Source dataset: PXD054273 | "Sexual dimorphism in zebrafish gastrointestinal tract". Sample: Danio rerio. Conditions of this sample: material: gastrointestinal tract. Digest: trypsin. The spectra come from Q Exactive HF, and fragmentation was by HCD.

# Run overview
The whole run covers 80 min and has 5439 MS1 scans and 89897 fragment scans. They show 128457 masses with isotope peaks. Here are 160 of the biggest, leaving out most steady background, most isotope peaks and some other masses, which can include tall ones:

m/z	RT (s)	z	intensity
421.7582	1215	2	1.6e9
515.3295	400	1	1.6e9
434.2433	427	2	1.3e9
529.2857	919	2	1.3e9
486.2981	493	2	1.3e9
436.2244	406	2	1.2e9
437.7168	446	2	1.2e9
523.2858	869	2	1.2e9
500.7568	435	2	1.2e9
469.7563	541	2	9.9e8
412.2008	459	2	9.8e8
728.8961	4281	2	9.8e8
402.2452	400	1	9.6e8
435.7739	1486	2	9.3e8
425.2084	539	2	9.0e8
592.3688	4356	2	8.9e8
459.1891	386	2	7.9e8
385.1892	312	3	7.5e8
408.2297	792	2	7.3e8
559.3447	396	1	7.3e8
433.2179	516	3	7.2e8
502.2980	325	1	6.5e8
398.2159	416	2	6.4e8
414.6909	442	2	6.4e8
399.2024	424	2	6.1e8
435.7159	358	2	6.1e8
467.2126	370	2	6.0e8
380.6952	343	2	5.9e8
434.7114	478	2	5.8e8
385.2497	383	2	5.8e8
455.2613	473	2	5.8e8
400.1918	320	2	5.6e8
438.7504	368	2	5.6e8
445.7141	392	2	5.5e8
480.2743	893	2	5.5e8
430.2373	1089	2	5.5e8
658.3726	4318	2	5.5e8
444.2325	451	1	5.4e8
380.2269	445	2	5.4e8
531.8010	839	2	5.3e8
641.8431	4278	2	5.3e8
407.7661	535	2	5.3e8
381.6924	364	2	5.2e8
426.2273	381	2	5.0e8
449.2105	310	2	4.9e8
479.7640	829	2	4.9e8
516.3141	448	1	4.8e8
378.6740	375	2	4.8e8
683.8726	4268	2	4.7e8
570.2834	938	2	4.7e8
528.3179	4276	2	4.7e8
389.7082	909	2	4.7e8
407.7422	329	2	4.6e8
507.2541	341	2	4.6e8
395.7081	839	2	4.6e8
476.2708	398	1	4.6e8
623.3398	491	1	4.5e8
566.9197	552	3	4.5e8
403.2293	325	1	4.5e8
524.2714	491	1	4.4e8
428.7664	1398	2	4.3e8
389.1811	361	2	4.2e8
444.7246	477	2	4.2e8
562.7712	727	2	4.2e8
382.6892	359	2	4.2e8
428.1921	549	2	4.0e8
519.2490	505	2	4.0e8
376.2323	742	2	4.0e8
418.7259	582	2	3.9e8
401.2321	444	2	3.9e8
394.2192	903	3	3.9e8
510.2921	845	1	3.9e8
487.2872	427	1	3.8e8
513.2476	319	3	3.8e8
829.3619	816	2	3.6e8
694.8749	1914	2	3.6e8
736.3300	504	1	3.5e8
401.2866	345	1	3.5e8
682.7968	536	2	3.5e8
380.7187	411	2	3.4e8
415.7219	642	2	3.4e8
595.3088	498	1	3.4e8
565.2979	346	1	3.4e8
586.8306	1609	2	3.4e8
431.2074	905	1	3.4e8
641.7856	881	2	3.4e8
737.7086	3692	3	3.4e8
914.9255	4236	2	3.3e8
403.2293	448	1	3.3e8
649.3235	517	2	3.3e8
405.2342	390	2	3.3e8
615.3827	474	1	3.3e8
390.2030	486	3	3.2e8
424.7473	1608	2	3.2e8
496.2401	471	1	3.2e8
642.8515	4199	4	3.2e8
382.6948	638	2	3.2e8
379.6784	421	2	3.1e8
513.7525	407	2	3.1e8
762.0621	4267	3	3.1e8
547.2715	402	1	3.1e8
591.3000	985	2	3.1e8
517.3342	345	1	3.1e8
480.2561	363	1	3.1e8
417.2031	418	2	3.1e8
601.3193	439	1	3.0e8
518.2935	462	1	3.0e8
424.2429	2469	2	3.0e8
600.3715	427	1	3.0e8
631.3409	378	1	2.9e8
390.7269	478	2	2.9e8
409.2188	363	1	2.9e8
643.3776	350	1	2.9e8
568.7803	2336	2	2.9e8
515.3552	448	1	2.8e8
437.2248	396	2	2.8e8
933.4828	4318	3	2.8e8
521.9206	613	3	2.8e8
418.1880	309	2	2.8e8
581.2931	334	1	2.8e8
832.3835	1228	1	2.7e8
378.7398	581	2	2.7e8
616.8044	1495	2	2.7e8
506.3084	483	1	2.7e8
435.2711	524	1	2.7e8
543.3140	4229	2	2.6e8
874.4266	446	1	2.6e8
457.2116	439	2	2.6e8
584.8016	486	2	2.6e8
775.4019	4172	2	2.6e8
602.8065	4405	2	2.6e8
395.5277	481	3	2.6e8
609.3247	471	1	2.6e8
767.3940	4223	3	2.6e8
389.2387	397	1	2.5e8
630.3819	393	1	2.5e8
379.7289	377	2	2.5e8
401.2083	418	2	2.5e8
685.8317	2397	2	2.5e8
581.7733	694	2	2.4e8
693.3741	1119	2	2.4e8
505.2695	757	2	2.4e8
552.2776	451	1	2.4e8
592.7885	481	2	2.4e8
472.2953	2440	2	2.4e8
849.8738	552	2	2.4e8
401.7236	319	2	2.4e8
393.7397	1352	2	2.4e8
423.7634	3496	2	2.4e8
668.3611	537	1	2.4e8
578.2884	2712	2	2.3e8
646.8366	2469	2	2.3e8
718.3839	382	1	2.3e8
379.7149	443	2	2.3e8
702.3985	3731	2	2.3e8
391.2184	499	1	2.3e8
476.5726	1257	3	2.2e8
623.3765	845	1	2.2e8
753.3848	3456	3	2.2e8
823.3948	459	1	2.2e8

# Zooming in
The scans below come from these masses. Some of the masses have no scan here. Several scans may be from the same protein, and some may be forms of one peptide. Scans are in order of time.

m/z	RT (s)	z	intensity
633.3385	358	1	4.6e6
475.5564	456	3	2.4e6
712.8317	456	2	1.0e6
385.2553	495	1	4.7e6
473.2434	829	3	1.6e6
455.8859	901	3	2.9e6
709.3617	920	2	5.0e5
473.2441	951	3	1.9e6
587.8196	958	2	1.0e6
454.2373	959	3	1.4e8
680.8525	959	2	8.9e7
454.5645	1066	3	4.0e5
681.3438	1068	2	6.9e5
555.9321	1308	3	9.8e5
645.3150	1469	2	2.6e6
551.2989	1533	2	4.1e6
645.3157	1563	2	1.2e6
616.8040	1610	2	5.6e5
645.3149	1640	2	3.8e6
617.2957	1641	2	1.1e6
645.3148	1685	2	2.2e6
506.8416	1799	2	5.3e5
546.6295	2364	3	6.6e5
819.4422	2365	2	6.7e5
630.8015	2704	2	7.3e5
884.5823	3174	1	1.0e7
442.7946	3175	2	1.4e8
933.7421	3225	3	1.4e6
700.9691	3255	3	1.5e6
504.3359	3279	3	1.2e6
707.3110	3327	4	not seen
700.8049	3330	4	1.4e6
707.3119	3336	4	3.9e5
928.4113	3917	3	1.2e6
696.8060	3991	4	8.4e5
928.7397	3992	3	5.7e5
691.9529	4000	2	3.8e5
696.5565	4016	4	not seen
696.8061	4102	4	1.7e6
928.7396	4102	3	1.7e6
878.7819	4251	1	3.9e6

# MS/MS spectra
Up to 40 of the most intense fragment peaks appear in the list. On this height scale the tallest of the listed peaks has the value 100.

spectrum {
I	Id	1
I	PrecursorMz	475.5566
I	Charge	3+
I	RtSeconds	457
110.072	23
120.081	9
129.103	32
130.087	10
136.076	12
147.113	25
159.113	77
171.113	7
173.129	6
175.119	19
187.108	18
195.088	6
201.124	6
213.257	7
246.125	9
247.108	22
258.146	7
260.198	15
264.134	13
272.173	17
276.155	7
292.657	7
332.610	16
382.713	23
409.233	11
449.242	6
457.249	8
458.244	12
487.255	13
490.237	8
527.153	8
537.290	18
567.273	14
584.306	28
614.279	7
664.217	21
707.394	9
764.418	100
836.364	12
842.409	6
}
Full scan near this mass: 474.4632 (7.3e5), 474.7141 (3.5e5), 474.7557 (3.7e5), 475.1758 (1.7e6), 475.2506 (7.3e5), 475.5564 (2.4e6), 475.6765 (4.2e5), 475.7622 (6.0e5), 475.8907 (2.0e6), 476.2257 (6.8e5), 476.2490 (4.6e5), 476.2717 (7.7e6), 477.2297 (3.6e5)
Fragment annotation: 147.113 (y1 +K), 487.255 (y4 +PQD), 584.306 (y5 +P), 292.657 (y5(2+)), 842.409 (y8 +NGS), 490.237 (y9(2+) +H), 567.273 (y11(2+) +PG), 129.103 (y1-18), 130.087 (y1-17), 264.134 (a2), 110.072 (immonium H), 136.076 (immonium Y)
Possible sequences:
1. QYPGHNGSPPQDK, 99%
Source protein: chitinase (chia.1, Q7ZVF1)

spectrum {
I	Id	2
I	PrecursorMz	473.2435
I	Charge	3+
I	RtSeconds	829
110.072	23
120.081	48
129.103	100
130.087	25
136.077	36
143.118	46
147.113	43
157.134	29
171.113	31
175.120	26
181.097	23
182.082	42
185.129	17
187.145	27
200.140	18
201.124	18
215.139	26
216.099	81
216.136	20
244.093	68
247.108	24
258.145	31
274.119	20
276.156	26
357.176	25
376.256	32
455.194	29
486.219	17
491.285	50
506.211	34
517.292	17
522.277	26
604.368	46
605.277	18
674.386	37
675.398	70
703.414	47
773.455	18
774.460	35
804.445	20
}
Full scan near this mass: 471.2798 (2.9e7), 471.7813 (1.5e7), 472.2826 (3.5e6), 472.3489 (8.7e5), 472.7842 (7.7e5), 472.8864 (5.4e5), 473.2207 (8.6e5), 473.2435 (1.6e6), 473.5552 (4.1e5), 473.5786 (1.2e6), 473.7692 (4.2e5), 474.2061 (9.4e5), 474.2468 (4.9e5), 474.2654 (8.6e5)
Fragment annotation: 147.113 (y1 +K), 376.256 (y3 +TK), 491.285 (y4 +D), 604.368 (y5 +I), 675.398 (y6 +A), 804.445 (y7 +E), 244.093 (b2 +(cam)-DA), 357.176 (b3 +I), 486.219 (b4 +E), 129.103 (y1-18), 130.087 (y1-17), 522.277 (y9-18(2+)), 216.099 (a2)
Possible sequences:
1. (cam)-DAIEQEAIDTKK, 45%
2. D(cam)AIEQEAIDTKK, 30%
The site of the modification is ambiguous.
Source protein: chitinase (chia.1, Q7ZVF1), if the peptide is right

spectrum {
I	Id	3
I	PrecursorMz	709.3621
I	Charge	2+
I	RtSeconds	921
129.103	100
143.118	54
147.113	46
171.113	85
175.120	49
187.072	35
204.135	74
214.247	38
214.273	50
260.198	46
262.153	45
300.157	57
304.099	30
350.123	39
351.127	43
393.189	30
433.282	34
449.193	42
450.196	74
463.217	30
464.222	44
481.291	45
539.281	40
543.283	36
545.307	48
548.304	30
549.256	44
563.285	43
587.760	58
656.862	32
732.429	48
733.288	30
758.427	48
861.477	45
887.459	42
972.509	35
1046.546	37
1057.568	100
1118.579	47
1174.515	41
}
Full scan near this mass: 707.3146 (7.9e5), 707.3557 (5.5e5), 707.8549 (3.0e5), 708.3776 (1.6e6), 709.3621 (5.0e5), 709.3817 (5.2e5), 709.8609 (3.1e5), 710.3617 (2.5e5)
Fragment annotation: 147.113 (y1 +K), 433.282 (y3 +TK(cam)), 548.304 (y4 +D), 732.429 (y6 +AI), 861.477 (y7 +E), 1118.579 (y9 +EQ), 187.072 (b2 +DA), 300.157 (b3 +I), 129.103 (y1-18), 972.509 (y8-17)
Possible sequences:
1. DAIEQEAIDTK(cam)K, 70%
Source protein: chitinase (chia.1, Q7ZVF1), if the peptide is right

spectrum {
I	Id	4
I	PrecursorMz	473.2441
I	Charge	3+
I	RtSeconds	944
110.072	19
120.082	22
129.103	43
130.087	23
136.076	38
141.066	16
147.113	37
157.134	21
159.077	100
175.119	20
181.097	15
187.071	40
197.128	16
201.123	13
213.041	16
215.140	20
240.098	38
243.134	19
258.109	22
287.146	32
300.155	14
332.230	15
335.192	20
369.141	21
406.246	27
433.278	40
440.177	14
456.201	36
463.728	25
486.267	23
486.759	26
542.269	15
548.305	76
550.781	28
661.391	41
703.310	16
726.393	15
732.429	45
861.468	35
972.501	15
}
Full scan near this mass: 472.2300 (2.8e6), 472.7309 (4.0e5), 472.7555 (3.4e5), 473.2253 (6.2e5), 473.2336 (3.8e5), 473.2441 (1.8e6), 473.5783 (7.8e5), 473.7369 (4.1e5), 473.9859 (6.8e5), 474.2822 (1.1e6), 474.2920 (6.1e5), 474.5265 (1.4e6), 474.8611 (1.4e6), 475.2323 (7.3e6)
Fragment annotation: 147.113 (y1 +K), 332.230 (y2 +K(cam)), 433.278 (y3 +T), 548.305 (y4 +D), 661.391 (y5 +I), 732.429 (y6 +A), 861.468 (y7 +E), 187.071 (b2 +DA), 300.155 (b3 +I), 129.103 (y1-18), 130.087 (y1-17), 972.501 (y8-17), 486.267 (y8-18(2+)), 486.759 (y8-17(2+)), 550.781 (y9-18(2+)), 159.077 (a2), 215.140 (int(IE-28)), 240.098 (int(EQ-18)), 243.134 (int(IE)), 258.109 (int(EQ))
Possible sequences:
1. DAIEQEAIDTK(cam)K, 90%
Source protein: chitinase (chia.1, Q7ZVF1)

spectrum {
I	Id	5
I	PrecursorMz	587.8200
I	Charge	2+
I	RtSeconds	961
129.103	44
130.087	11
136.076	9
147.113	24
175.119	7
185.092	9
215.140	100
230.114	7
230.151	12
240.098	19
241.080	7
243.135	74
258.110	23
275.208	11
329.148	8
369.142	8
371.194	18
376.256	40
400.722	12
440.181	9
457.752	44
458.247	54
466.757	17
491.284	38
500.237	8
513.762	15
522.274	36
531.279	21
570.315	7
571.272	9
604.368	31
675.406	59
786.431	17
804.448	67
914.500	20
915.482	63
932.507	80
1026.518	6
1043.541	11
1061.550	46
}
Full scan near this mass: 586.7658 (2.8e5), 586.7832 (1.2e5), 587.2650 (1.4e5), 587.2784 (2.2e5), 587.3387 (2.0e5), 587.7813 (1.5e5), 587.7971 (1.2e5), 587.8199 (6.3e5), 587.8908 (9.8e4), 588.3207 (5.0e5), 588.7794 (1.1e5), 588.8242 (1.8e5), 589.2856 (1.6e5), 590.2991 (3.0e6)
Fragment annotation: 147.113 (y1 +K), 275.208 (y2 +K), 376.256 (y3 +T), 491.284 (y4 +D), 604.368 (y5 +I), 675.406 (y6 +A), 804.448 (y7 +E), 932.507 (y8 +Q), 466.757 (y8(2+)), 1061.550 (y9 +E), 531.279 (y9(2+)), 243.135 (b2 +IE), 371.194 (b3 +Q), 500.237 (b4 +E), 571.272 (b5 +A), 129.103 (y1-18), 130.087 (y1-17), 786.431 (y7-18), 914.500 (y8-18), 915.482 (y8-17), 457.752 (y8-18(2+)), 458.247 (y8-17(2+)), 1043.541 (y9-18), 522.274 (y9-18(2+)), 215.140 (a2), 230.114 (int(EQ-28)), 230.151 (int(TK)), 240.098 (int(EQ-18)), 258.110 (int(EQ)), 329.148 (int(QEA))
Possible sequences:
1. IEQEAIDTKK, 99%
Source protein: chitinase (chia.1, Q7ZVF1)

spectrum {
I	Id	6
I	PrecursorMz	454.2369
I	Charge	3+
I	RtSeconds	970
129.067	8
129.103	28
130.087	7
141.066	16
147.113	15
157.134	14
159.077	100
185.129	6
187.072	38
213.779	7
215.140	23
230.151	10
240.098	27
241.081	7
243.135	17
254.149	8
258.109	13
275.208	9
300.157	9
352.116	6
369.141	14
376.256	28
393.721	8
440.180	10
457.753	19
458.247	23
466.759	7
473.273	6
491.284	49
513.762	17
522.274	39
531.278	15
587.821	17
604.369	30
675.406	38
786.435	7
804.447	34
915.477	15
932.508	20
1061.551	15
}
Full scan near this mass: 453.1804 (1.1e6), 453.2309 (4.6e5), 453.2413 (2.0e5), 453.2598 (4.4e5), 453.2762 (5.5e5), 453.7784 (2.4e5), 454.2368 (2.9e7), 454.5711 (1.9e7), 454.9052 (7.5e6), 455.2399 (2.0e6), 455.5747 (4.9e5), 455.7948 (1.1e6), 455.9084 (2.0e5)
Compared with scan 4, the neutral mass is about 57.02 Da lighter. Recurring here: that scan's b2, b3 and y1. Moved by the same mass: scan 4's y2 to 275.208, y3 to 376.256, y4 to 491.284, y5 to 604.369, y6 to 675.406.
Fragment annotation: 147.113 (y1 +K), 275.208 (y2 +K), 376.256 (y3 +T), 491.284 (y4 +D), 604.369 (y5 +I), 675.406 (y6 +A), 804.447 (y7 +E), 932.508 (y8 +Q), 466.759 (y8(2+)), 1061.551 (y9 +E), 531.278 (y9(2+)), 587.821 (y10(2+) +I), 187.072 (b2 +DA), 300.157 (b3 +I), 129.103 (y1-18), 130.087 (y1-17), 473.273 (y4-18), 786.435 (y7-18), 393.721 (y7-18(2+)), 915.477 (y8-17), 457.753 (y8-18(2+)), 458.247 (y8-17(2+)), 522.274 (y9-18(2+)), 159.077 (a2), 157.134 (int(AI-28)), 185.129 (int(AI)), 215.140 (int(IE-28)), 230.151 (int(TK)), 240.098 (int(EQ-18)), 243.135 (int(IE)), 258.109 (int(EQ))
Possible sequences:
1. DAIEQEAIDTKK, 99%
Source protein: chitinase (chia.1, Q7ZVF1)

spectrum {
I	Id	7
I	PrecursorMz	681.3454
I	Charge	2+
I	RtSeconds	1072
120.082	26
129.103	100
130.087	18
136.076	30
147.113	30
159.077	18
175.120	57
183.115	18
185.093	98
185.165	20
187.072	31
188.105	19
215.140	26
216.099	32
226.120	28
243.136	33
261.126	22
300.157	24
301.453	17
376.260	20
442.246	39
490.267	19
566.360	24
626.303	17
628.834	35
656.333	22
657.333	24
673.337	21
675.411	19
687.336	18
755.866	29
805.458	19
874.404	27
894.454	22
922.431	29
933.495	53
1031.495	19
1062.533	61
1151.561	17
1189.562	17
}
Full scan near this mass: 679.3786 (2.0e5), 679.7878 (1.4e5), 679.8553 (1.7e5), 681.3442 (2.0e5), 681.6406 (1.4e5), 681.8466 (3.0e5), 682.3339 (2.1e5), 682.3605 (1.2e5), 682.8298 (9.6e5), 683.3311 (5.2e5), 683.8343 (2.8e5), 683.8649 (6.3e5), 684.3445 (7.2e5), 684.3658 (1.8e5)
Compared with scan 6, the neutral mass is about 0.99 Da heavier. Recurring here: scan 6's b2, b3, y1, y3 and y6. Shifted by that mass: that scan's y8 to 933.495, y9 to 1062.533.
Fragment annotation: 147.113 (y1 +K), 376.260 (y3 +TK), 675.411 (y6 +AID), 933.495 (y8 +Q(deam)E), 1062.533 (y9 +E), 187.072 (b2 +DA), 300.157 (b3 +I), 129.103 (y1-18), 130.087 (y1-17), 159.077 (a2)
Possible sequences:
1. DAIEQ(deam)EAIDTKK, 98%
Source protein: chitinase (chia.1, Q7ZVF1)

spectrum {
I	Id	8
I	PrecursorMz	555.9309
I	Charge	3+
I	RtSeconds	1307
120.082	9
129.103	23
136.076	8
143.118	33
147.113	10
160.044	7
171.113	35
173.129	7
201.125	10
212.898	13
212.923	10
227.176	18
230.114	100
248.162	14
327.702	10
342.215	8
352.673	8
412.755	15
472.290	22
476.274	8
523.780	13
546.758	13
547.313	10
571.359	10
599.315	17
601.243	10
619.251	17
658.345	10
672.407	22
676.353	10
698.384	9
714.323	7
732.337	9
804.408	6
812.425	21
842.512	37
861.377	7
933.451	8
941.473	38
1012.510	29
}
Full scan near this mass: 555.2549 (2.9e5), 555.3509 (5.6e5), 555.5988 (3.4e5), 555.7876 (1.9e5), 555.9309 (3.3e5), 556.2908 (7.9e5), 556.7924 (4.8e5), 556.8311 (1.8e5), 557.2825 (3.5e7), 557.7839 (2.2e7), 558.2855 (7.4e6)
Fragment annotation: 147.113 (y1 +K), 248.162 (y2 +T), 476.274 (y4 +ID), 547.313 (y5 +A), 676.353 (y6 +E), 804.408 (y7 +Q), 933.451 (y8 +E), 523.780 (y9(2+) +I), 619.251 (b5), 732.337 (b6 +I), 861.377 (b7 +E), 129.103 (y1-18), 658.345 (y6-18), 601.243 (b5-18), 714.323 (b6-18)
Possible sequences:
1. EM(ox)RDAIEQEAIDTK isolated at M+1, 99%
Source protein: chitinase (chia.1, Q7ZVF1)

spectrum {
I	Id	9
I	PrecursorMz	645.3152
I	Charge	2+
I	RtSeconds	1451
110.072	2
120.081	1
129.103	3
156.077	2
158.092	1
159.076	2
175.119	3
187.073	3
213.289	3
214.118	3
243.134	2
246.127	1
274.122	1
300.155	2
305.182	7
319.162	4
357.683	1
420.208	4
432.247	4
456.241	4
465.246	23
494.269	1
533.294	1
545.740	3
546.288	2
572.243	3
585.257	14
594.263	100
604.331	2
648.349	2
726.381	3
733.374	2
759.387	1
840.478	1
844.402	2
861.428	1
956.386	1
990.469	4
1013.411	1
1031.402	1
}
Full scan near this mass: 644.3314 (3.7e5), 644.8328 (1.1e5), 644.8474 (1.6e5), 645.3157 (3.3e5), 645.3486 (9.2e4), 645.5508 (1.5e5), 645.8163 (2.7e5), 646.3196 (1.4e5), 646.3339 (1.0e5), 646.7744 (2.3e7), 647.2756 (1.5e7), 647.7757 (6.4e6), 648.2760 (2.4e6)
Fragment annotation: no ion series assigned
Possible sequences: unassigned

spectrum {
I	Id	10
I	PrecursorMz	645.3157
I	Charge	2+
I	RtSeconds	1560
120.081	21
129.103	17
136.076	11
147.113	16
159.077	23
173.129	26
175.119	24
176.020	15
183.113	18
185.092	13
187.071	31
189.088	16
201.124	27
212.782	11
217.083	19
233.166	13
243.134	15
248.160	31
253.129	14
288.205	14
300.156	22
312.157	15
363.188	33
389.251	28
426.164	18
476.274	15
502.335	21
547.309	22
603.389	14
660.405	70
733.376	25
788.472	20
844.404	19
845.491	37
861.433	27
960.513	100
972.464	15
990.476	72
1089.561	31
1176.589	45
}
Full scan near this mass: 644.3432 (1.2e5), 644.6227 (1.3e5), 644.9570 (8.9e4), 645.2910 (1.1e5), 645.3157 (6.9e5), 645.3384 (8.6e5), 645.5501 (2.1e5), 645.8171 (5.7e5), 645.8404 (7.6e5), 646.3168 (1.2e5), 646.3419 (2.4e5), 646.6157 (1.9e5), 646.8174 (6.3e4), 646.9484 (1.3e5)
Relative to scan 6, this peptide measures about 71.07 Da lighter. The peaks in common include scan 6's b2, b3 and y1. Moved by the same mass: that scan's y7 to 733.376 (y6 here), y8 to 861.433 (y7 here), y9 to 990.476 (y8 here).
Fragment annotation: 147.113 (y1 +K), 248.160 (y2 +T), 363.188 (y3 +D), 476.274 (y4 +I), 547.309 (y5 +A), 733.376 (y6 +E(cam)), 861.433 (y7 +Q), 990.476 (y8 +E), 187.071 (b2 +DA), 300.156 (b3 +I), 129.103 (y1-18), 844.404 (y7-17), 972.464 (y8-18), 159.077 (a2)
Possible sequences:
1. DAIEQE(cam)AIDTK, 90%
Source protein: chitinase (chia.1, Q7ZVF1)

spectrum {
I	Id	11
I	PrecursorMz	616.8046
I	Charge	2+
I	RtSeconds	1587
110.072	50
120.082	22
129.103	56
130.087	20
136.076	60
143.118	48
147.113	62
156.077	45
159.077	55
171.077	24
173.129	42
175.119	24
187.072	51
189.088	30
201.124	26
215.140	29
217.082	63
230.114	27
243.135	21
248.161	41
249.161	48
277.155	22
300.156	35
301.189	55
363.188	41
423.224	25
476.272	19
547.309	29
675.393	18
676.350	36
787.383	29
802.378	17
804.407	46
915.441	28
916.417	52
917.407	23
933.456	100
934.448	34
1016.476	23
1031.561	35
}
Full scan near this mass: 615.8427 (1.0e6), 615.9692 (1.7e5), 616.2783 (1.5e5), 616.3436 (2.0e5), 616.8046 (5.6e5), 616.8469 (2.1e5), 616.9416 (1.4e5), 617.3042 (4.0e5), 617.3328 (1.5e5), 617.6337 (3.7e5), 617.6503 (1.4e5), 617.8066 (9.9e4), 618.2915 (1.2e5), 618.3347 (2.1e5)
Compared with scan 10, the neutral mass is about 57.02 Da lighter. The peaks in common include scan 10's b2, b3, y1, y2, y3, y4 and y5. Shifted by that mass: that scan's y6 to 676.350, y7 to 804.407, y8 to 933.456.
Fragment annotation: 147.113 (y1 +K), 248.161 (y2 +T), 363.188 (y3 +D), 476.272 (y4 +I), 547.309 (y5 +A), 676.350 (y6 +E), 804.407 (y7 +Q), 933.456 (y8 +E), 187.072 (b2 +DA), 300.156 (b3 +I), 129.103 (y1-18), 130.087 (y1-17), 787.383 (y7-17), 915.441 (y8-18), 916.417 (y8-17), 159.077 (a2), 189.088 (int(DT-28)), 215.140 (int(IE-28)), 217.082 (int(DT)), 243.135 (int(IE))
Possible sequences:
1. DAIEQEAIDTK, 99%
Source protein: chitinase (chia.1, Q7ZVF1)

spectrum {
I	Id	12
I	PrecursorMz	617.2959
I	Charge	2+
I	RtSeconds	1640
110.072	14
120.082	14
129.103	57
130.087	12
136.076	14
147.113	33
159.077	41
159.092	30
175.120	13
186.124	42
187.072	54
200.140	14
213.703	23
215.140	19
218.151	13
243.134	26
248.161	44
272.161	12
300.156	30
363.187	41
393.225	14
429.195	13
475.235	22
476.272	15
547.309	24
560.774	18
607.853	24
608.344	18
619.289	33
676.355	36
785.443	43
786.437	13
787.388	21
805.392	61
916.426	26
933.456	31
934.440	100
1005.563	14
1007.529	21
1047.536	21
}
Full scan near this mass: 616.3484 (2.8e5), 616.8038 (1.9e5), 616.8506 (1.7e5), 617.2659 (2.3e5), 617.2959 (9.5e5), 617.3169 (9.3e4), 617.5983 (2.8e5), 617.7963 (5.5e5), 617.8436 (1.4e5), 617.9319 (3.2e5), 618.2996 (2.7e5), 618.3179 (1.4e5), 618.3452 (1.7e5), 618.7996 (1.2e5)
Relative to scan 11, this peptide measures about 0.98 Da heavier. Recurring here: scan 11's b2, b3, y1, y2, y3, y4, y5 and y6. Moved by the same mass: scan 11's y7 to 805.392, y8 to 934.440.
Fragment annotation: 147.113 (y1 +K), 248.161 (y2 +T), 363.187 (y3 +D), 476.272 (y4 +I), 547.309 (y5 +A), 676.355 (y6 +E), 805.392 (y7 +Q(deam)), 934.440 (y8 +E), 187.072 (b2 +DA), 300.156 (b3 +I), 429.195 (b4 +E), 129.103 (y1-18), 130.087 (y1-17), 787.388 (y7-18), 916.426 (y8-18), 159.077 (a2), 272.161 (a3), 215.140 (int(IE-28)), 243.134 (int(IE))
Possible sequences:
1. DAIEQ(deam)EAIDTK, 99%
Source protein: chitinase (chia.1, Q7ZVF1)

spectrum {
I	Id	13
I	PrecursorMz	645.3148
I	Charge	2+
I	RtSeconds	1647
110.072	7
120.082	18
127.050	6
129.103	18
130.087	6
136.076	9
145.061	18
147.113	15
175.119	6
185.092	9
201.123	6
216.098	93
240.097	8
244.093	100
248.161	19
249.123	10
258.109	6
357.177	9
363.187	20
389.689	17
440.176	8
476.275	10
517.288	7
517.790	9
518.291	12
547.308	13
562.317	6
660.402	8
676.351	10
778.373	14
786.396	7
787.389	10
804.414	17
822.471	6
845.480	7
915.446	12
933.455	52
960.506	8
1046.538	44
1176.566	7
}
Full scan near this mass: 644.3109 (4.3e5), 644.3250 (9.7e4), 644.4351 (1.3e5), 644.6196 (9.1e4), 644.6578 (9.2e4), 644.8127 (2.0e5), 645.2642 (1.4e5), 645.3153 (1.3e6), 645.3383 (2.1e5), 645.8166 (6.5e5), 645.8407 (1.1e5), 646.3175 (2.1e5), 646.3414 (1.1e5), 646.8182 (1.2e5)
Fragment annotation: 147.113 (y1 +K), 248.161 (y2 +T), 363.187 (y3 +D), 476.275 (y4 +I), 547.308 (y5 +A), 676.351 (y6 +E), 804.414 (y7 +Q), 933.455 (y8 +E), 1046.538 (y9 +I), 244.093 (b2 +D(cam)A), 357.177 (b3 +I), 129.103 (y1-18), 130.087 (y1-17), 786.396 (y7-18), 787.389 (y7-17), 915.446 (y8-18), 145.061 (a1), 216.098 (a2), 240.097 (int(EQ-18)), 258.109 (int(EQ))
Possible sequences:
1. D(cam)AIEQEAIDTK, 40%
2. (cam)-DAIEQEAIDTK, 30%
The site of the modification is ambiguous.
Source protein: chitinase (chia.1, Q7ZVF1), if the peptide is right

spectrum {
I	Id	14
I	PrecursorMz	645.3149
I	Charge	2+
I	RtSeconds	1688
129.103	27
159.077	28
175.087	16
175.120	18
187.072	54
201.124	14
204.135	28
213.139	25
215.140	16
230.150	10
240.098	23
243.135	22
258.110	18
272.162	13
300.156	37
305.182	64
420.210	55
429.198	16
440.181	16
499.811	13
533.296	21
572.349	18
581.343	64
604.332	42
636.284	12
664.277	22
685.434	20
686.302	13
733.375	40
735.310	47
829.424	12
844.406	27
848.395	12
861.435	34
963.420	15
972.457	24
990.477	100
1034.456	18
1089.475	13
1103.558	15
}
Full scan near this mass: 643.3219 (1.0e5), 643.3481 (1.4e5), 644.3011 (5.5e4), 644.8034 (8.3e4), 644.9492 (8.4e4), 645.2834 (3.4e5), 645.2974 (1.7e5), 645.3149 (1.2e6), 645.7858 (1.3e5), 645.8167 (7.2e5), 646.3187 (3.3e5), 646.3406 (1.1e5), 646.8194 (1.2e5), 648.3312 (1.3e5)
Fragment annotation: no ion series assigned
Possible sequences: unidentified

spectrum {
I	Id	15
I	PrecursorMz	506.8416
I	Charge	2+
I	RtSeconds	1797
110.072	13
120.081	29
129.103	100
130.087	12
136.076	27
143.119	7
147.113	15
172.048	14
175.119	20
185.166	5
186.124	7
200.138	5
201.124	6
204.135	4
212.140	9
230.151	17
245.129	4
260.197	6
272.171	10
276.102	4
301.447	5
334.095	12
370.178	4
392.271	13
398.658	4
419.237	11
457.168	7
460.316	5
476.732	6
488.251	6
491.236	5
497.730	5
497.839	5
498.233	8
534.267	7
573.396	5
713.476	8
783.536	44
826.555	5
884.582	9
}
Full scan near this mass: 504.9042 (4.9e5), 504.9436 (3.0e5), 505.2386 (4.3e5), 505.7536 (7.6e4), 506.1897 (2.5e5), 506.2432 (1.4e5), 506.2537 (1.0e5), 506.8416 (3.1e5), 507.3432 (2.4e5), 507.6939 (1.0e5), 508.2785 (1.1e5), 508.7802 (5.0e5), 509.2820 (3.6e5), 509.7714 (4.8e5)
Fragment annotation: 147.113 (y1 +K), 260.197 (y2 +I), 460.316 (y4 +LS), 573.396 (y5 +L), 783.536 (y7 +PL), 392.271 (y7(2+)), 884.582 (y8 +T), 230.151 (b2 +KT), 129.103 (y1-18), 130.087 (y1-17), 212.140 (b2-18), 497.839 (parent-18(2+))
Possible sequences:
1. KTPLLLSIK, 99%
Source protein: chitinase (chia.1, Q7ZVF1)

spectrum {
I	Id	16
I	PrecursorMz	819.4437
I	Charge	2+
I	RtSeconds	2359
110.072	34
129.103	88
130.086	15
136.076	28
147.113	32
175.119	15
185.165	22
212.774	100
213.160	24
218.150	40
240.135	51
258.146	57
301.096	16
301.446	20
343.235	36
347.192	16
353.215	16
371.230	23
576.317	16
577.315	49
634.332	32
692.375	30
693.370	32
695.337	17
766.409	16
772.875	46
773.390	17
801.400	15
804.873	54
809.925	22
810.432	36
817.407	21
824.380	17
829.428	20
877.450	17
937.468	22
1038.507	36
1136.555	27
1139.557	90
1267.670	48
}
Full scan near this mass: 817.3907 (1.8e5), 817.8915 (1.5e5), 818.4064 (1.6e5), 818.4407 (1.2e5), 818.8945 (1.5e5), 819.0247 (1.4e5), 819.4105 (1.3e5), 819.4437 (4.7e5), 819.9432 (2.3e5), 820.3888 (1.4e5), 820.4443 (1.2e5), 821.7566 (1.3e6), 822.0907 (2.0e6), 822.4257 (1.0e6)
Fragment annotation: 147.113 (y1 +K), 218.150 (y2 +A), 347.192 (y3 +E), 695.337 (y6 +NAY), 824.380 (y7 +E), 937.468 (y8 +I), 1038.507 (y9 +T), 1139.557 (y10 +T), 1267.670 (y11 +K), 634.332 (y11(2+)), 258.146 (b3 +VSA), 371.230 (b4 +I), 129.103 (y1-18), 130.086 (y1-17), 240.135 (b3-18), 353.215 (b4-18), 343.235 (a4), 810.432 (parent-18(2+)), 136.076 (immonium Y)
Possible sequences:
1. VSAIKTTIENAYEAK, 99%
Source protein: chitinase (chia.1, Q7ZVF1)

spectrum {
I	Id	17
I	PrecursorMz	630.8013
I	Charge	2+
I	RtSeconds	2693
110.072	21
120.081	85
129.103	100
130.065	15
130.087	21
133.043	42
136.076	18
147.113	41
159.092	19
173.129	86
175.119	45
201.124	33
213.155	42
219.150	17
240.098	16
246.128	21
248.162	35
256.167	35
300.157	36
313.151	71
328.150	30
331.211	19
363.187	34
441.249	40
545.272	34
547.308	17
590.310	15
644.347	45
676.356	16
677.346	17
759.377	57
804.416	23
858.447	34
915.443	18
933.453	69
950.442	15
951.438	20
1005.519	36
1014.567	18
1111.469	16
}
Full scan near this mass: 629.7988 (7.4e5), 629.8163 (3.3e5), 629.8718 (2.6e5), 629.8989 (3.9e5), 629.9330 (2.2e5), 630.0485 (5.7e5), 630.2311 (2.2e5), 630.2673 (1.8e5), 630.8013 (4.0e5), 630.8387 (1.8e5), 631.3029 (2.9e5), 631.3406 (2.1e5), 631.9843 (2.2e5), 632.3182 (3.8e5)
Against scan 11, this peptide measures about 27.99 Da heavier. Recurring here: scan 11's y1, y2, y3, y5, y6, y7 and y8. Moved by the same mass: that scan's b3 to 328.150.
Fragment annotation: 147.113 (y1 +K), 248.162 (y2 +T), 363.187 (y3 +D), 547.308 (y5 +AI), 676.356 (y6 +E), 804.416 (y7 +Q), 933.453 (y8 +E), 328.150 (b3 +(fo)-DAI), 129.103 (y1-18), 130.087 (y1-17), 915.443 (y8-18), 300.157 (a3)
Possible sequences:
1. (fo)-DAIEQEAIDTK, 80%
Source protein: chitinase (chia.1, Q7ZVF1), if the peptide is right

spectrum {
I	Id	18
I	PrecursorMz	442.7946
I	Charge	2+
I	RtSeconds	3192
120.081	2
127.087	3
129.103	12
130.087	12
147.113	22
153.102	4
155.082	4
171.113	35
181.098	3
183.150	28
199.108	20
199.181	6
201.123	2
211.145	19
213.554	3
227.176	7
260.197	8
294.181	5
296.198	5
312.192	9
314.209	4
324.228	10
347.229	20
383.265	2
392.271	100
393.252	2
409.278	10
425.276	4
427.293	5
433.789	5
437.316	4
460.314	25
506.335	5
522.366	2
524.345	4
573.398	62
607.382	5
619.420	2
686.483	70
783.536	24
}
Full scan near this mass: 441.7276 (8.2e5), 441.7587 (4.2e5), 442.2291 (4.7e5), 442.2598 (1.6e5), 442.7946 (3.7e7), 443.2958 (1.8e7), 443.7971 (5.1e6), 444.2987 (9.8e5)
Compared with scan 15, this peptide measures about 128.09 Da lighter. Recurring here: that scan's y1, y2, y4, y5, y7 and y7(2+).
Fragment annotation: 147.113 (y1 +K), 260.197 (y2 +I), 347.229 (y3 +S), 460.314 (y4 +L), 573.398 (y5 +L), 686.483 (y6 +L), 783.536 (y7 +P), 392.271 (y7(2+)), 199.108 (b2 +TP), 312.192 (b3 +L), 425.276 (b4 +L), 129.103 (y1-18), 130.087 (y1-17), 383.265 (y7-18(2+)), 181.098 (b2-18), 294.181 (b3-18), 607.382 (b6-18), 171.113 (a2), 433.789 (parent-18(2+)), 183.150 (int(PL-28)), 199.181 (int(LL-28)), 201.123 (int(LS)), 211.145 (int(PL)), 227.176 (int(LL)), 296.198 (int(LLS-18)), 314.209 (int(LLS)), 324.228 (int(PLL)), 427.293 (int(LLLS)), 437.316 (int(PLLL)), 524.345 (int(PLLLS))
Possible sequences:
1. TPLLLSIK, 99%
Source protein: chitinase (chia.1, Q7ZVF1)

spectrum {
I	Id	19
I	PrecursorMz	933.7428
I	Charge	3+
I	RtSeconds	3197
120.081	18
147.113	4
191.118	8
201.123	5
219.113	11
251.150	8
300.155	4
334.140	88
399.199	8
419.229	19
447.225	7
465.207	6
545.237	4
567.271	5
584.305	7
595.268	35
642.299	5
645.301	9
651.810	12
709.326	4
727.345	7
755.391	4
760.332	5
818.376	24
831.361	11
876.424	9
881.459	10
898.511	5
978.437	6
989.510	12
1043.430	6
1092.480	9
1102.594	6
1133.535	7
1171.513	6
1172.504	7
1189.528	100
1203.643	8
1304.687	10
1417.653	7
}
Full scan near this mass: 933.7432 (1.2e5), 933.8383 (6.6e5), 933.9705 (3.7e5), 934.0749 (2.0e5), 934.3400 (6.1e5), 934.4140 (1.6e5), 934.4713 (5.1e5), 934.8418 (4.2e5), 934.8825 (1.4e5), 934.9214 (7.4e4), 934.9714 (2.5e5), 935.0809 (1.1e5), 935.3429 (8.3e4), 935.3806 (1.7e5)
Against scan 1, the neutral mass is about 1374.56 Da heavier. The peaks in common include scan 1's y1, y5 and y11(2+).
Fragment annotation: 147.113 (y1 +K), 584.305 (y5), 1133.535 (y11), 567.271 (y11(2+)), 251.150 (b2 +LH), 120.081 (immonium F)
Possible sequences:
1. LHEFDGM(ox)DIDWQYPGHNGSPPQDK, 60%
Source protein: chitinase (chia.1, Q7ZVF1), if the peptide is right

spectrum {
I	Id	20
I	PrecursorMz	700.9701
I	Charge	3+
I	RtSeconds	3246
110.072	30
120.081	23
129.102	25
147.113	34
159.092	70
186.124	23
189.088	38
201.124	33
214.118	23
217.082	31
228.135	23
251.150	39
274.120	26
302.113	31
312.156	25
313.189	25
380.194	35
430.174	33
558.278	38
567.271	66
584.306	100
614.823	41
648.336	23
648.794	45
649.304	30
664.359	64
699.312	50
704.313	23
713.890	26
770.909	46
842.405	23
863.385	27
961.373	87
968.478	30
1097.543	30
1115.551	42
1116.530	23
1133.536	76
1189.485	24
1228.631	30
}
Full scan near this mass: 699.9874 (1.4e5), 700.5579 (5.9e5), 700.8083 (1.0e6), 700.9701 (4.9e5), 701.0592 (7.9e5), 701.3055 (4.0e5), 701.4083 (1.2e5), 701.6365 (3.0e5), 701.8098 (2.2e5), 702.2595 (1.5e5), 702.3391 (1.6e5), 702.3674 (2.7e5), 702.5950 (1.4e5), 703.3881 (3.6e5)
Against scan 1, this peptide measures about 676.24 Da heavier. The peaks in common include that scan's y1, y5, y8 and y11(2+).
Fragment annotation: 147.113 (y1 +K), 584.306 (y5), 842.405 (y8 +NGS), 1133.536 (y11 +PGH), 567.271 (y11(2+)), 863.385 (y15(2+)), 129.102 (y1-18), 704.313 (y13-17(2+)), 312.156 (b3-64), 430.174 (int(DWQ)), 110.072 (immonium H), 159.092 (immonium W)
Possible sequences:
1. M(ox)DIDWQYPGHNGSPPQDK, 80%
Source protein: chitinase (chia.1, Q7ZVF1), if the peptide is right

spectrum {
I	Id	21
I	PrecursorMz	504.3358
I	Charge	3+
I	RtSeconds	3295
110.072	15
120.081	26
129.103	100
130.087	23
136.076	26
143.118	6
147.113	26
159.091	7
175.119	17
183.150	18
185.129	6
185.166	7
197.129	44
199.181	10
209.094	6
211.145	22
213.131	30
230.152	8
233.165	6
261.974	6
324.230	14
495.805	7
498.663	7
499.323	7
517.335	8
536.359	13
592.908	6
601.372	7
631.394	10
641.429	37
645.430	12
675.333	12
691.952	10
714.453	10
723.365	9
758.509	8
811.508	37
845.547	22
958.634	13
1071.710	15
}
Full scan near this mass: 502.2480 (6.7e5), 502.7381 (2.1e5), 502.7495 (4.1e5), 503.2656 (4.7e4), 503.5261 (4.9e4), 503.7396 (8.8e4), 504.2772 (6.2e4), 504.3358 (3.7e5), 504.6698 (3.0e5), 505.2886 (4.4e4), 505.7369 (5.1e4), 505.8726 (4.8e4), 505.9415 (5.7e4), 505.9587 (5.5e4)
Relative to scan 15, this peptide measures about 498.32 Da heavier. The peaks in common include that scan's b2 and y1. Shifted by that mass, divided by the ion's charge: scan 15's y2 to 758.509 (y7 here), y4 to 958.634 (y9 here), y5 to 1071.710 (y10 here), y7(2+) to 641.429 (y12(2+) here).
Fragment annotation: 147.113 (y1 +K), 517.335 (y5), 645.430 (y6 +K), 758.509 (y7 +I), 845.547 (y8 +S), 958.634 (y9 +L), 1071.710 (y10 +L), 536.359 (y10(2+)), 592.908 (y11(2+) +L), 641.429 (y12(2+) +P), 691.952 (y13(2+) +T), 230.152 (b2 +KT), 129.103 (y1-18), 130.087 (y1-17), 499.323 (y5-18), 498.663 (parent-17(3+)), 324.230 (int(PLL))
Possible sequences:
1. KTPLLLSIKVSAIK, 99%
Source protein: chitinase (chia.1, Q7ZVF1)

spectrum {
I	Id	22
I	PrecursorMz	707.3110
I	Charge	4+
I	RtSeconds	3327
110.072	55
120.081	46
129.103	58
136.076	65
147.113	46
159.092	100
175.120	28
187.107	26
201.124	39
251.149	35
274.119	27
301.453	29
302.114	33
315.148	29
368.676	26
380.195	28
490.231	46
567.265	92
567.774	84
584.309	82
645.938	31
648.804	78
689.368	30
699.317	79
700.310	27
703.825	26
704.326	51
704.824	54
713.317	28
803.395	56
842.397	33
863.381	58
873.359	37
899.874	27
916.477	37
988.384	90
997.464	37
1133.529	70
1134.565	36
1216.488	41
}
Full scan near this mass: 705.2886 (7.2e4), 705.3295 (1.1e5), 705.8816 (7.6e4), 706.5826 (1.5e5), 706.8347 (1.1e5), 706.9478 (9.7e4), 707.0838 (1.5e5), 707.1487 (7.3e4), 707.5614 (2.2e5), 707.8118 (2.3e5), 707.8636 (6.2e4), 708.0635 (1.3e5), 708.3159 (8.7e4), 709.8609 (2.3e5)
Fragment annotation: no ion series assigned
Possible sequences: unidentified

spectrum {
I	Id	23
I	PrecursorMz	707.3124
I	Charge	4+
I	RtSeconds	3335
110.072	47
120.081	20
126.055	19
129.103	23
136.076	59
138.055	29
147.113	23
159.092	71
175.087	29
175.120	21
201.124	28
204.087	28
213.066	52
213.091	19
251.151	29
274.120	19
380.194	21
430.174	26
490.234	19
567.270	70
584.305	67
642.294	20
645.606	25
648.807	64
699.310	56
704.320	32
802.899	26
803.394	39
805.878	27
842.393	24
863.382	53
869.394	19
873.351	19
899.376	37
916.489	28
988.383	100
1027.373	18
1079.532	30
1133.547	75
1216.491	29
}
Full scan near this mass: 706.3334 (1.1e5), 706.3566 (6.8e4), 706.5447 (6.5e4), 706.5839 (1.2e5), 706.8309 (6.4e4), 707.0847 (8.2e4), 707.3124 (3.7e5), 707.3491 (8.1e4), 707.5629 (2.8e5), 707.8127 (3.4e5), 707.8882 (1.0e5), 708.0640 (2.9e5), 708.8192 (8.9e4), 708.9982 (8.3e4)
Fragment annotation: no ion series assigned
Possible sequences: no confident match

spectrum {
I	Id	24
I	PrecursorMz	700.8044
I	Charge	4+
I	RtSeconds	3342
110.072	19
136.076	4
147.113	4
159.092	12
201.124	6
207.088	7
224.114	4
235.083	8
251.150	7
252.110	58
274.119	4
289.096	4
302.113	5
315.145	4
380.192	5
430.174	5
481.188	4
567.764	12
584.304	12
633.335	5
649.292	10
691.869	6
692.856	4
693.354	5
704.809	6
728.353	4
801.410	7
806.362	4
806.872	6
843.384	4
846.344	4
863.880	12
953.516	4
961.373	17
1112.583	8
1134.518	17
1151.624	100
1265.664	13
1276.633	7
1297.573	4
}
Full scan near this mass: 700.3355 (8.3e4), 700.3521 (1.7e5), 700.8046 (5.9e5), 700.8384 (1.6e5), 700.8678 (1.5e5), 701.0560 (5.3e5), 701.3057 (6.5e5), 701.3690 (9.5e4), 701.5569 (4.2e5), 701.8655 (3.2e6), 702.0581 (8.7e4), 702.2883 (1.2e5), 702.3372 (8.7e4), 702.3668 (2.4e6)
Fragment annotation: 147.113 (y1 +K), 584.304 (y5), 728.353 (y7 +GS), 843.384 (y8 +N(deam)), 1134.518 (y11 +PGH), 567.764 (y11(2+)), 1297.573 (y12 +Y), 649.292 (y12(2+)), 806.362 (y14(2+) +WQ), 863.880 (y15(2+) +D), 251.150 (b2 +LH), 380.192 (b3 +E), 846.344 (b7), 961.373 (b8 +D), 481.188 (b8(2+)), 704.809 (y13-17(2+)), 430.174 (int(DWQ)), 110.072 (immonium H), 136.076 (immonium Y), 159.092 (immonium W)
Possible sequences:
1. LHEFDGM(ox)DIDWQYPGHN(deam)GSPPQDK, 98%
Source protein: chitinase (chia.1, Q7ZVF1)

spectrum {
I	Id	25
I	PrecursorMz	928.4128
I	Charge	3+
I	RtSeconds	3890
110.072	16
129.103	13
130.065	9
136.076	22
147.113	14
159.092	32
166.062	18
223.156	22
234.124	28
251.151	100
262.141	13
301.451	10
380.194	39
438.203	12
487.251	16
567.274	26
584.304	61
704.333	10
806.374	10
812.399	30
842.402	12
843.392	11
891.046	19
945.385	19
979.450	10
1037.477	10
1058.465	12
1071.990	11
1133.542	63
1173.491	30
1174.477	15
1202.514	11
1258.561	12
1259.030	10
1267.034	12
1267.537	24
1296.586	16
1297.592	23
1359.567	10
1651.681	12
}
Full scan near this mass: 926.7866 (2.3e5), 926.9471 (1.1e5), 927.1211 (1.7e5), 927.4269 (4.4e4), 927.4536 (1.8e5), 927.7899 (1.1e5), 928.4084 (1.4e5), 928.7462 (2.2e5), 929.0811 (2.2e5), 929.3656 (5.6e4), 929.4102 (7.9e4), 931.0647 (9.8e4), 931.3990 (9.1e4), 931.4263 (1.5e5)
Against scan 1, the neutral mass is about 1358.57 Da heavier. Recurring here: scan 1's y1, y4, y5, y8 and y11(2+).
Fragment annotation: 147.113 (y1 +K), 262.141 (y2 +D), 487.251 (y4 +PQ), 584.304 (y5 +P), 842.402 (y8 +NGS), 979.450 (y9 +H), 1133.542 (y11 +PG), 567.274 (y11(2+)), 1296.586 (y12 +Y), 1202.514 (y21(2+)), 1267.034 (y22(2+) +E), 251.151 (b2 +LH), 380.194 (b3 +E), 945.385 (b8), 1058.465 (b9 +I), 1173.491 (b10 +D), 1359.567 (b11 +W), 129.103 (y1-18), 223.156 (a2), 110.072 (immonium H), 136.076 (immonium Y), 159.092 (immonium W), 1267.537 (y22(2+) isotope), 1297.592 (y12 isotope)
Possible sequences:
1. LHEFDGMDIDWQYPGHNGSPPQDK, 99%
Source protein: chitinase (chia.1, Q7ZVF1)

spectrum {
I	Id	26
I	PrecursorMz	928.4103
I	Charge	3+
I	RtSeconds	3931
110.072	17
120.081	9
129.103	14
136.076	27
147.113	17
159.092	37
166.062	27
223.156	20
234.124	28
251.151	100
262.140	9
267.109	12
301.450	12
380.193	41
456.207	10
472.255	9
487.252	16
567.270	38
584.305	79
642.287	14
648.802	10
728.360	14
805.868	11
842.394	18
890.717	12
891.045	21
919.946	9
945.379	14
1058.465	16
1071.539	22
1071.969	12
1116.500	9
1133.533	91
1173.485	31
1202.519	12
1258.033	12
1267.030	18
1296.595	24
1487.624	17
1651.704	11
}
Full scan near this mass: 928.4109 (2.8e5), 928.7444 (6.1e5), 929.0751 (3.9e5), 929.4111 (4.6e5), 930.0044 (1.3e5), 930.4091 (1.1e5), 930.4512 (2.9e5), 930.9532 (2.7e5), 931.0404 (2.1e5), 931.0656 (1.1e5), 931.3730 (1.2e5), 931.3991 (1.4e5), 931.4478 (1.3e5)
Same precursor as scan 25. Recurring here: scan 25's y4, y5, y8, y11, y11(2+), y12, y21(2+) and y22(2+).
Fragment annotation: 147.113 (y1 +K), 262.140 (y2 +D), 487.252 (y4 +PQ), 584.305 (y5 +P), 728.360 (y7 +GS), 842.394 (y8 +N), 1133.533 (y11 +PGH), 567.270 (y11(2+)), 1296.595 (y12 +Y), 648.802 (y12(2+)), 805.868 (y14(2+) +WQ), 1202.519 (y21(2+)), 1267.030 (y22(2+) +E), 890.717 (y23(3+) +H), 251.151 (b2 +LH), 380.193 (b3 +E), 642.287 (b5 +FD), 945.379 (b8 +GMD), 1058.465 (b9 +I), 1173.485 (b10 +D), 1487.624 (b12 +WQ), 129.103 (y1-18), 1116.500 (y11-17), 1258.033 (y22-18(2+)), 223.156 (a2), 267.109 (int(HE)), 110.072 (immonium H), 120.081 (immonium F), 136.076 (immonium Y), 159.092 (immonium W), 891.045 (y23(3+) isotope)
Possible sequences:
1. LHEFDGMDIDWQYPGHNGSPPQDK, 99%
Source protein: chitinase (chia.1, Q7ZVF1)

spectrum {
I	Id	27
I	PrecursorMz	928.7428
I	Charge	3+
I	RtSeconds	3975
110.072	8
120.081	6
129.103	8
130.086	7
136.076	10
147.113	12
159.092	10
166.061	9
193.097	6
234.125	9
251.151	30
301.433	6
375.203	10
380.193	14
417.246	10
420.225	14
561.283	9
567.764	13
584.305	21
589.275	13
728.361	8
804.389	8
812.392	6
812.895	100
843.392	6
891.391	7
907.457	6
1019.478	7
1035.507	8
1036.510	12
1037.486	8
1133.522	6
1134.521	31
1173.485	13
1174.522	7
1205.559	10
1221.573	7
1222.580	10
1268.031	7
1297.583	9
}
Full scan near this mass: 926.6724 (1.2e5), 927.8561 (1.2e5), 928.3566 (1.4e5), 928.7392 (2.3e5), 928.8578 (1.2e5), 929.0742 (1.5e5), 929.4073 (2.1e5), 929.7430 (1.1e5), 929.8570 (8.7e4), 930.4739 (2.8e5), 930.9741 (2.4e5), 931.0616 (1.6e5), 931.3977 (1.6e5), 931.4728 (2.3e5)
Against scan 25, this peptide measures about 0.99 Da heavier. Recurring here: scan 25's b2, b3, b10, y1 and y5. Moved by the same mass, divided by the ion's charge: that scan's y8 to 843.392, y11 to 1134.521, y11(2+) to 567.764, y12 to 1297.583.
Fragment annotation: 147.113 (y1 +K), 584.305 (y5), 728.361 (y7 +GS), 843.392 (y8 +N(deam)), 1134.521 (y11 +PGH), 567.764 (y11(2+)), 1297.583 (y12 +Y), 251.151 (b2 +LH), 380.193 (b3 +E), 1173.485 (b10), 129.103 (y1-18), 130.086 (y1-17), 110.072 (immonium H), 120.081 (immonium F), 136.076 (immonium Y), 159.092 (immonium W)
Possible sequences:
1. LHEFDGMDIDWQYPGHN(deam)GSPPQDK, 90%
Source protein: chitinase (chia.1, Q7ZVF1)

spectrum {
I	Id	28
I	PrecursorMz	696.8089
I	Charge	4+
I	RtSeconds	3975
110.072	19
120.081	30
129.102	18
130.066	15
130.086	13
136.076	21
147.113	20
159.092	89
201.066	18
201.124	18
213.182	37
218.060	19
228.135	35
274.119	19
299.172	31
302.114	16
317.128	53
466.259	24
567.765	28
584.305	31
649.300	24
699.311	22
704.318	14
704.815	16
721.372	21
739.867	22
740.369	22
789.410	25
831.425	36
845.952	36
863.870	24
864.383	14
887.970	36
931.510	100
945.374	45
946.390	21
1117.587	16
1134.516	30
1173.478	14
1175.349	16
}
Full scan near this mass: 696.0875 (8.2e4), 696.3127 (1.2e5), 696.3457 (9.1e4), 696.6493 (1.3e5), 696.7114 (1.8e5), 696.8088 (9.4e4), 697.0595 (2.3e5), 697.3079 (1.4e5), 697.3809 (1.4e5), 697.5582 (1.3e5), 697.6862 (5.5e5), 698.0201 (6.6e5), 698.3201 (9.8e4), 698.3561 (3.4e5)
The same neutral mass as scan 27, at another charge and at about the same time. Shared peaks include scan 27's b10, y1, y5, y11 and y11(2+).
Fragment annotation: 147.113 (y1 +K), 584.305 (y5), 1134.516 (y11), 567.765 (y11(2+)), 649.300 (y12(2+) +Y), 863.870 (y15(2+) +DWQ), 699.311 (b6), 945.374 (b8 +MD), 1173.478 (b10 +ID), 129.102 (y1-18), 130.086 (y1-17), 704.318 (y13-18(2+)), 704.815 (y13-17(2+)), 110.072 (immonium H), 120.081 (immonium F), 136.076 (immonium Y), 159.092 (immonium W)
Possible sequences:
1. LHEFDGMDIDWQYPGHN(deam)GSPPQDK, 75%
Source protein: chitinase (chia.1, Q7ZVF1), if the peptide is right

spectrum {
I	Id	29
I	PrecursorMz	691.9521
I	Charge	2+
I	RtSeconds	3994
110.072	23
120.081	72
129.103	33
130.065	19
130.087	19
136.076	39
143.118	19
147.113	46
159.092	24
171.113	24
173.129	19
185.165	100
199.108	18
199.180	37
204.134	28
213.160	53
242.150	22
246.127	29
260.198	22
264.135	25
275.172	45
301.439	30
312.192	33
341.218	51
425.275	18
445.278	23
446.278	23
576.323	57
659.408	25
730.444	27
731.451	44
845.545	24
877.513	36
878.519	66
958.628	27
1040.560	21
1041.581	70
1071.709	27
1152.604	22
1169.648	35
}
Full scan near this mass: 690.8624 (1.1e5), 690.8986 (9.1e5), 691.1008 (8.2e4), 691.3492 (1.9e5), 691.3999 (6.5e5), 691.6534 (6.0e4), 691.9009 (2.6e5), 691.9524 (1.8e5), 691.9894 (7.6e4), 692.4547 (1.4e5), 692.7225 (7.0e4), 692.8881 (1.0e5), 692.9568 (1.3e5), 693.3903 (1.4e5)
Compared with scan 21, the neutral mass is about 128.10 Da lighter. The peaks in common include that scan's y1, y8, y9 and y10.
Fragment annotation: 147.113 (y1 +K), 260.198 (y2 +I), 845.545 (y8), 958.628 (y9 +L), 1071.709 (y10 +L), 199.108 (b2 +TP), 312.192 (b3 +L), 425.275 (b4 +L), 129.103 (y1-18), 130.087 (y1-17), 171.113 (a2)
Possible sequences:
1. TPLLLSIKVSAIK, 99%
Source protein: chitinase (chia.1, Q7ZVF1)
Likely also present: VIQYFATIAVAGK [z=2] - 204.134 (y2), 213.160 (b2), 275.172 (y3), 341.218 (b3), 445.278 (y5), 659.408 (y7), 730.444 (y8), 877.513 (y9)

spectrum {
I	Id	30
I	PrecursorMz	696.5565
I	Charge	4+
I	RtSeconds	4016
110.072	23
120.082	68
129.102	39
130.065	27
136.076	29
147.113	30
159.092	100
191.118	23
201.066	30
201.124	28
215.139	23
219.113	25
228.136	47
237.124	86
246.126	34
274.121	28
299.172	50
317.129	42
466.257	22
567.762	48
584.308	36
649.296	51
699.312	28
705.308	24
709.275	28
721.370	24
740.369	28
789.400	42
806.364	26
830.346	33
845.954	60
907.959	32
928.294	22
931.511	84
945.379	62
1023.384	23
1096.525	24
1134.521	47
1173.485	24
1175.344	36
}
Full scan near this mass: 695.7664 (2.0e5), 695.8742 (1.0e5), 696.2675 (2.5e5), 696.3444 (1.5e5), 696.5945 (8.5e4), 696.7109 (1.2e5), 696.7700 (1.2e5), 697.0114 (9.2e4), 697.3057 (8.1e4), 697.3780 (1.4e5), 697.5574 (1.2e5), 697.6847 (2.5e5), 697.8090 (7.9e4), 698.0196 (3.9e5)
The same neutral mass as scan 26, at another charge. The peaks in common include that scan's b8, b10, y1 and y5.
Fragment annotation: 147.113 (y1 +K), 584.308 (y5), 699.312 (b6), 830.346 (b7 +M), 945.379 (b8 +D), 1173.485 (b10 +ID), 129.102 (y1-18), 110.072 (immonium H), 120.082 (immonium F), 136.076 (immonium Y), 159.092 (immonium W)
Possible sequences:
1. LHEFDGMDIDWQYPGHNGSPPQDK, 90%
Source protein: chitinase (chia.1, Q7ZVF1)

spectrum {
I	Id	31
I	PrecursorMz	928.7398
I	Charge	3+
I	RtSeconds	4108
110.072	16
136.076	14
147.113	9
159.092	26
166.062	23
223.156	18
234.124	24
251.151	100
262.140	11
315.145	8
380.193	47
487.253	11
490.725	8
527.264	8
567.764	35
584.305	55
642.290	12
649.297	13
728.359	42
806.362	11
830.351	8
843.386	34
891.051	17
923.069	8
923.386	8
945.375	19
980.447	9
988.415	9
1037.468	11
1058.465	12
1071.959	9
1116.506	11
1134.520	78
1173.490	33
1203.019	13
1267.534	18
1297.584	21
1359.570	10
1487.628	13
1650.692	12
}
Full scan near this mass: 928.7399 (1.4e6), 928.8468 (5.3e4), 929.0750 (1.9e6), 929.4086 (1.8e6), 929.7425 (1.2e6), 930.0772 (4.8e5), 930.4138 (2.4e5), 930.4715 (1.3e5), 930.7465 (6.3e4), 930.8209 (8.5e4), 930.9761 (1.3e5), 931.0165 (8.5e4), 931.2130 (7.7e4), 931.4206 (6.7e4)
The same precursor as scan 27, but 2 min later. Recurring here: scan 27's b10, y1, y5, y7, y8, y11, y11(2+) and y12.
Fragment annotation: 147.113 (y1 +K), 262.140 (y2 +D), 487.253 (y4 +PQ), 584.305 (y5 +P), 728.359 (y7 +GS), 843.386 (y8 +N(deam)), 980.447 (y9 +H), 490.725 (y9(2+)), 1037.468 (y10 +G), 1134.520 (y11 +P), 567.764 (y11(2+)), 1297.584 (y12 +Y), 649.297 (y12(2+)), 806.362 (y14(2+) +WQ), 1071.959 (y19(2+)), 1203.019 (y21(2+) +FD), 1267.534 (y22(2+) +E), 891.051 (y23(3+) +H), 251.151 (b2 +LH), 380.193 (b3 +E), 527.264 (b4 +F), 642.290 (b5 +D), 830.351 (b7 +GM), 945.375 (b8 +D), 1058.465 (b9 +I), 1173.490 (b10 +D), 1359.570 (b11 +W), 1487.628 (b12 +Q), 1650.692 (b13 +Y), 1116.506 (y11-18), 223.156 (a2), 923.069 (parent-17(3+)), 315.145 (int(WQ)), 110.072 (immonium H), 136.076 (immonium Y), 159.092 (immonium W)
Possible sequences:
1. LHEFDGMDIDWQYPGHN(deam)GSPPQDK, 99%
Source protein: chitinase (chia.1, Q7ZVF1)

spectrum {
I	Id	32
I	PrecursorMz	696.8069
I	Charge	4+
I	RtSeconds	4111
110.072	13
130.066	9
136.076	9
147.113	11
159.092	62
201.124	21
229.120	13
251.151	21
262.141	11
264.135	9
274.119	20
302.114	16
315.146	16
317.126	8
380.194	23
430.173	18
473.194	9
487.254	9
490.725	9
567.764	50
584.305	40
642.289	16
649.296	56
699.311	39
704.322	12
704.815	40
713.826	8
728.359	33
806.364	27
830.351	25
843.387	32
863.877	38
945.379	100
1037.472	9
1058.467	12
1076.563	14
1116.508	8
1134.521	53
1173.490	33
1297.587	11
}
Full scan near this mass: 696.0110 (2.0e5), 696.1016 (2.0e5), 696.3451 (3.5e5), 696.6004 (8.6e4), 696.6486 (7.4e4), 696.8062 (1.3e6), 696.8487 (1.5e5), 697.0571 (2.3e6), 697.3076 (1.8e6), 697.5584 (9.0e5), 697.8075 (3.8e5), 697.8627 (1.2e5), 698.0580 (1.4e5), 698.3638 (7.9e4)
The same neutral mass as scan 31, in a different charge state and at about the same time. Recurring here: that scan's y8, y9(2+), y10, y11, y11(2+), y12, y12(2+) and y14(2+).
Fragment annotation: 147.113 (y1 +K), 262.141 (y2 +D), 487.254 (y4 +PQ), 584.305 (y5 +P), 728.359 (y7 +GS), 843.387 (y8 +N(deam)), 490.725 (y9(2+) +H), 1037.472 (y10 +G), 1134.521 (y11 +P), 567.764 (y11(2+)), 1297.587 (y12 +Y), 649.296 (y12(2+)), 806.364 (y14(2+) +WQ), 863.877 (y15(2+) +D), 251.151 (b2 +LH), 380.194 (b3 +E), 264.135 (b4(2+) +F), 642.289 (b5 +D), 699.311 (b6 +G), 830.351 (b7 +M), 945.379 (b8 +D), 473.194 (b8(2+)), 1058.467 (b9 +I), 1173.490 (b10 +D), 1116.508 (y11-18), 704.322 (y13-18(2+)), 704.815 (y13-17(2+)), 201.124 (int(DI-28)), 229.120 (int(DI)), 274.119 (int(DW-28)), 302.114 (int(DW)), 315.146 (int(WQ)), 430.173 (int(DWQ)), 110.072 (immonium H), 136.076 (immonium Y), 159.092 (immonium W)
Possible sequences:
1. LHEFDGMDIDWQYPGHN(deam)GSPPQDK, 99%
Source protein: chitinase (chia.1, Q7ZVF1)

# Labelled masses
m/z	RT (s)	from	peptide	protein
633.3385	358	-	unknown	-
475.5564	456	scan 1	QYPGHNGSPPQDK	chia.1
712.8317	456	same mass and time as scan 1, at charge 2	QYPGHNGSPPQDK	chia.1
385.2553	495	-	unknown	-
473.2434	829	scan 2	(cam)-DAIEQEAIDTKK (only a guess)	chia.1, if the peptide is right
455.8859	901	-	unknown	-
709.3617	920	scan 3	DAIEQEAIDTK(cam)K (uncertain)	chia.1, if the peptide is right
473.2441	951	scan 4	DAIEQEAIDTK(cam)K	chia.1
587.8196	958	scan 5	IEQEAIDTKK	chia.1
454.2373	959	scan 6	DAIEQEAIDTKK	chia.1
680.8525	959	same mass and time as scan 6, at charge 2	DAIEQEAIDTKK	chia.1
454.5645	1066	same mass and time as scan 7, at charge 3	DAIEQ(deam)EAIDTKK	chia.1
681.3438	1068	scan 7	DAIEQ(deam)EAIDTKK	chia.1
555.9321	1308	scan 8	EM(ox)RDAIEQEAIDTK isolated at M+1	chia.1
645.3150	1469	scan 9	unknown	-
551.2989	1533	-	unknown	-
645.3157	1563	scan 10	DAIEQE(cam)AIDTK	chia.1
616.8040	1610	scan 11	DAIEQEAIDTK	chia.1
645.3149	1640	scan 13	D(cam)AIEQEAIDTK (only a guess)	chia.1, if the peptide is right
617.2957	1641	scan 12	DAIEQ(deam)EAIDTK	chia.1
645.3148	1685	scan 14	unknown	-
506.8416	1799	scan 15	KTPLLLSIK	chia.1
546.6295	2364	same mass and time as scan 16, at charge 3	VSAIKTTIENAYEAK	chia.1
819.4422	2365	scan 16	VSAIKTTIENAYEAK	chia.1
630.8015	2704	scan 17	(fo)-DAIEQEAIDTK (uncertain)	chia.1, if the peptide is right
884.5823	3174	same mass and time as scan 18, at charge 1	TPLLLSIK	chia.1
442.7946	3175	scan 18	TPLLLSIK	chia.1
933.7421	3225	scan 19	LHEFDGM(ox)DIDWQYPGHNGSPPQDK (uncertain)	chia.1, if the peptide is right
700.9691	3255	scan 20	M(ox)DIDWQYPGHNGSPPQDK (uncertain)	chia.1, if the peptide is right
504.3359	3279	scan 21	KTPLLLSIKVSAIK	chia.1
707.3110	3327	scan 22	unknown	-
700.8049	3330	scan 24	LHEFDGM(ox)DIDWQYPGHN(deam)GSPPQDK	chia.1
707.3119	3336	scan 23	unknown	-
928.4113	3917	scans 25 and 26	LHEFDGMDIDWQYPGHNGSPPQDK	chia.1
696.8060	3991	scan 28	LHEFDGMDIDWQYPGHN(deam)GSPPQDK (uncertain)	chia.1, if the peptide is right
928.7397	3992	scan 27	LHEFDGMDIDWQYPGHN(deam)GSPPQDK	chia.1
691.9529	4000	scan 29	TPLLLSIKVSAIK	chia.1
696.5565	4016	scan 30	LHEFDGMDIDWQYPGHNGSPPQDK	chia.1
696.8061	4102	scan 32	LHEFDGMDIDWQYPGHN(deam)GSPPQDK	chia.1
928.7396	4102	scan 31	LHEFDGMDIDWQYPGHN(deam)GSPPQDK	chia.1
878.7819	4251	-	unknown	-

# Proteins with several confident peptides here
- Scans 1, 4, 5, 6, 7, 8, 10, 11, 12, 15, 16, 18, 21, 24, 25, 26, 27, 29, 30, 31 and 32: 11 peptides of chitinase (chia.1, Q7ZVF1). These scans cover residues 130-153 and 162-199 of its 455 residues. Scans 2, 3, 13, 17, 19, 20 and 28 may belong here too.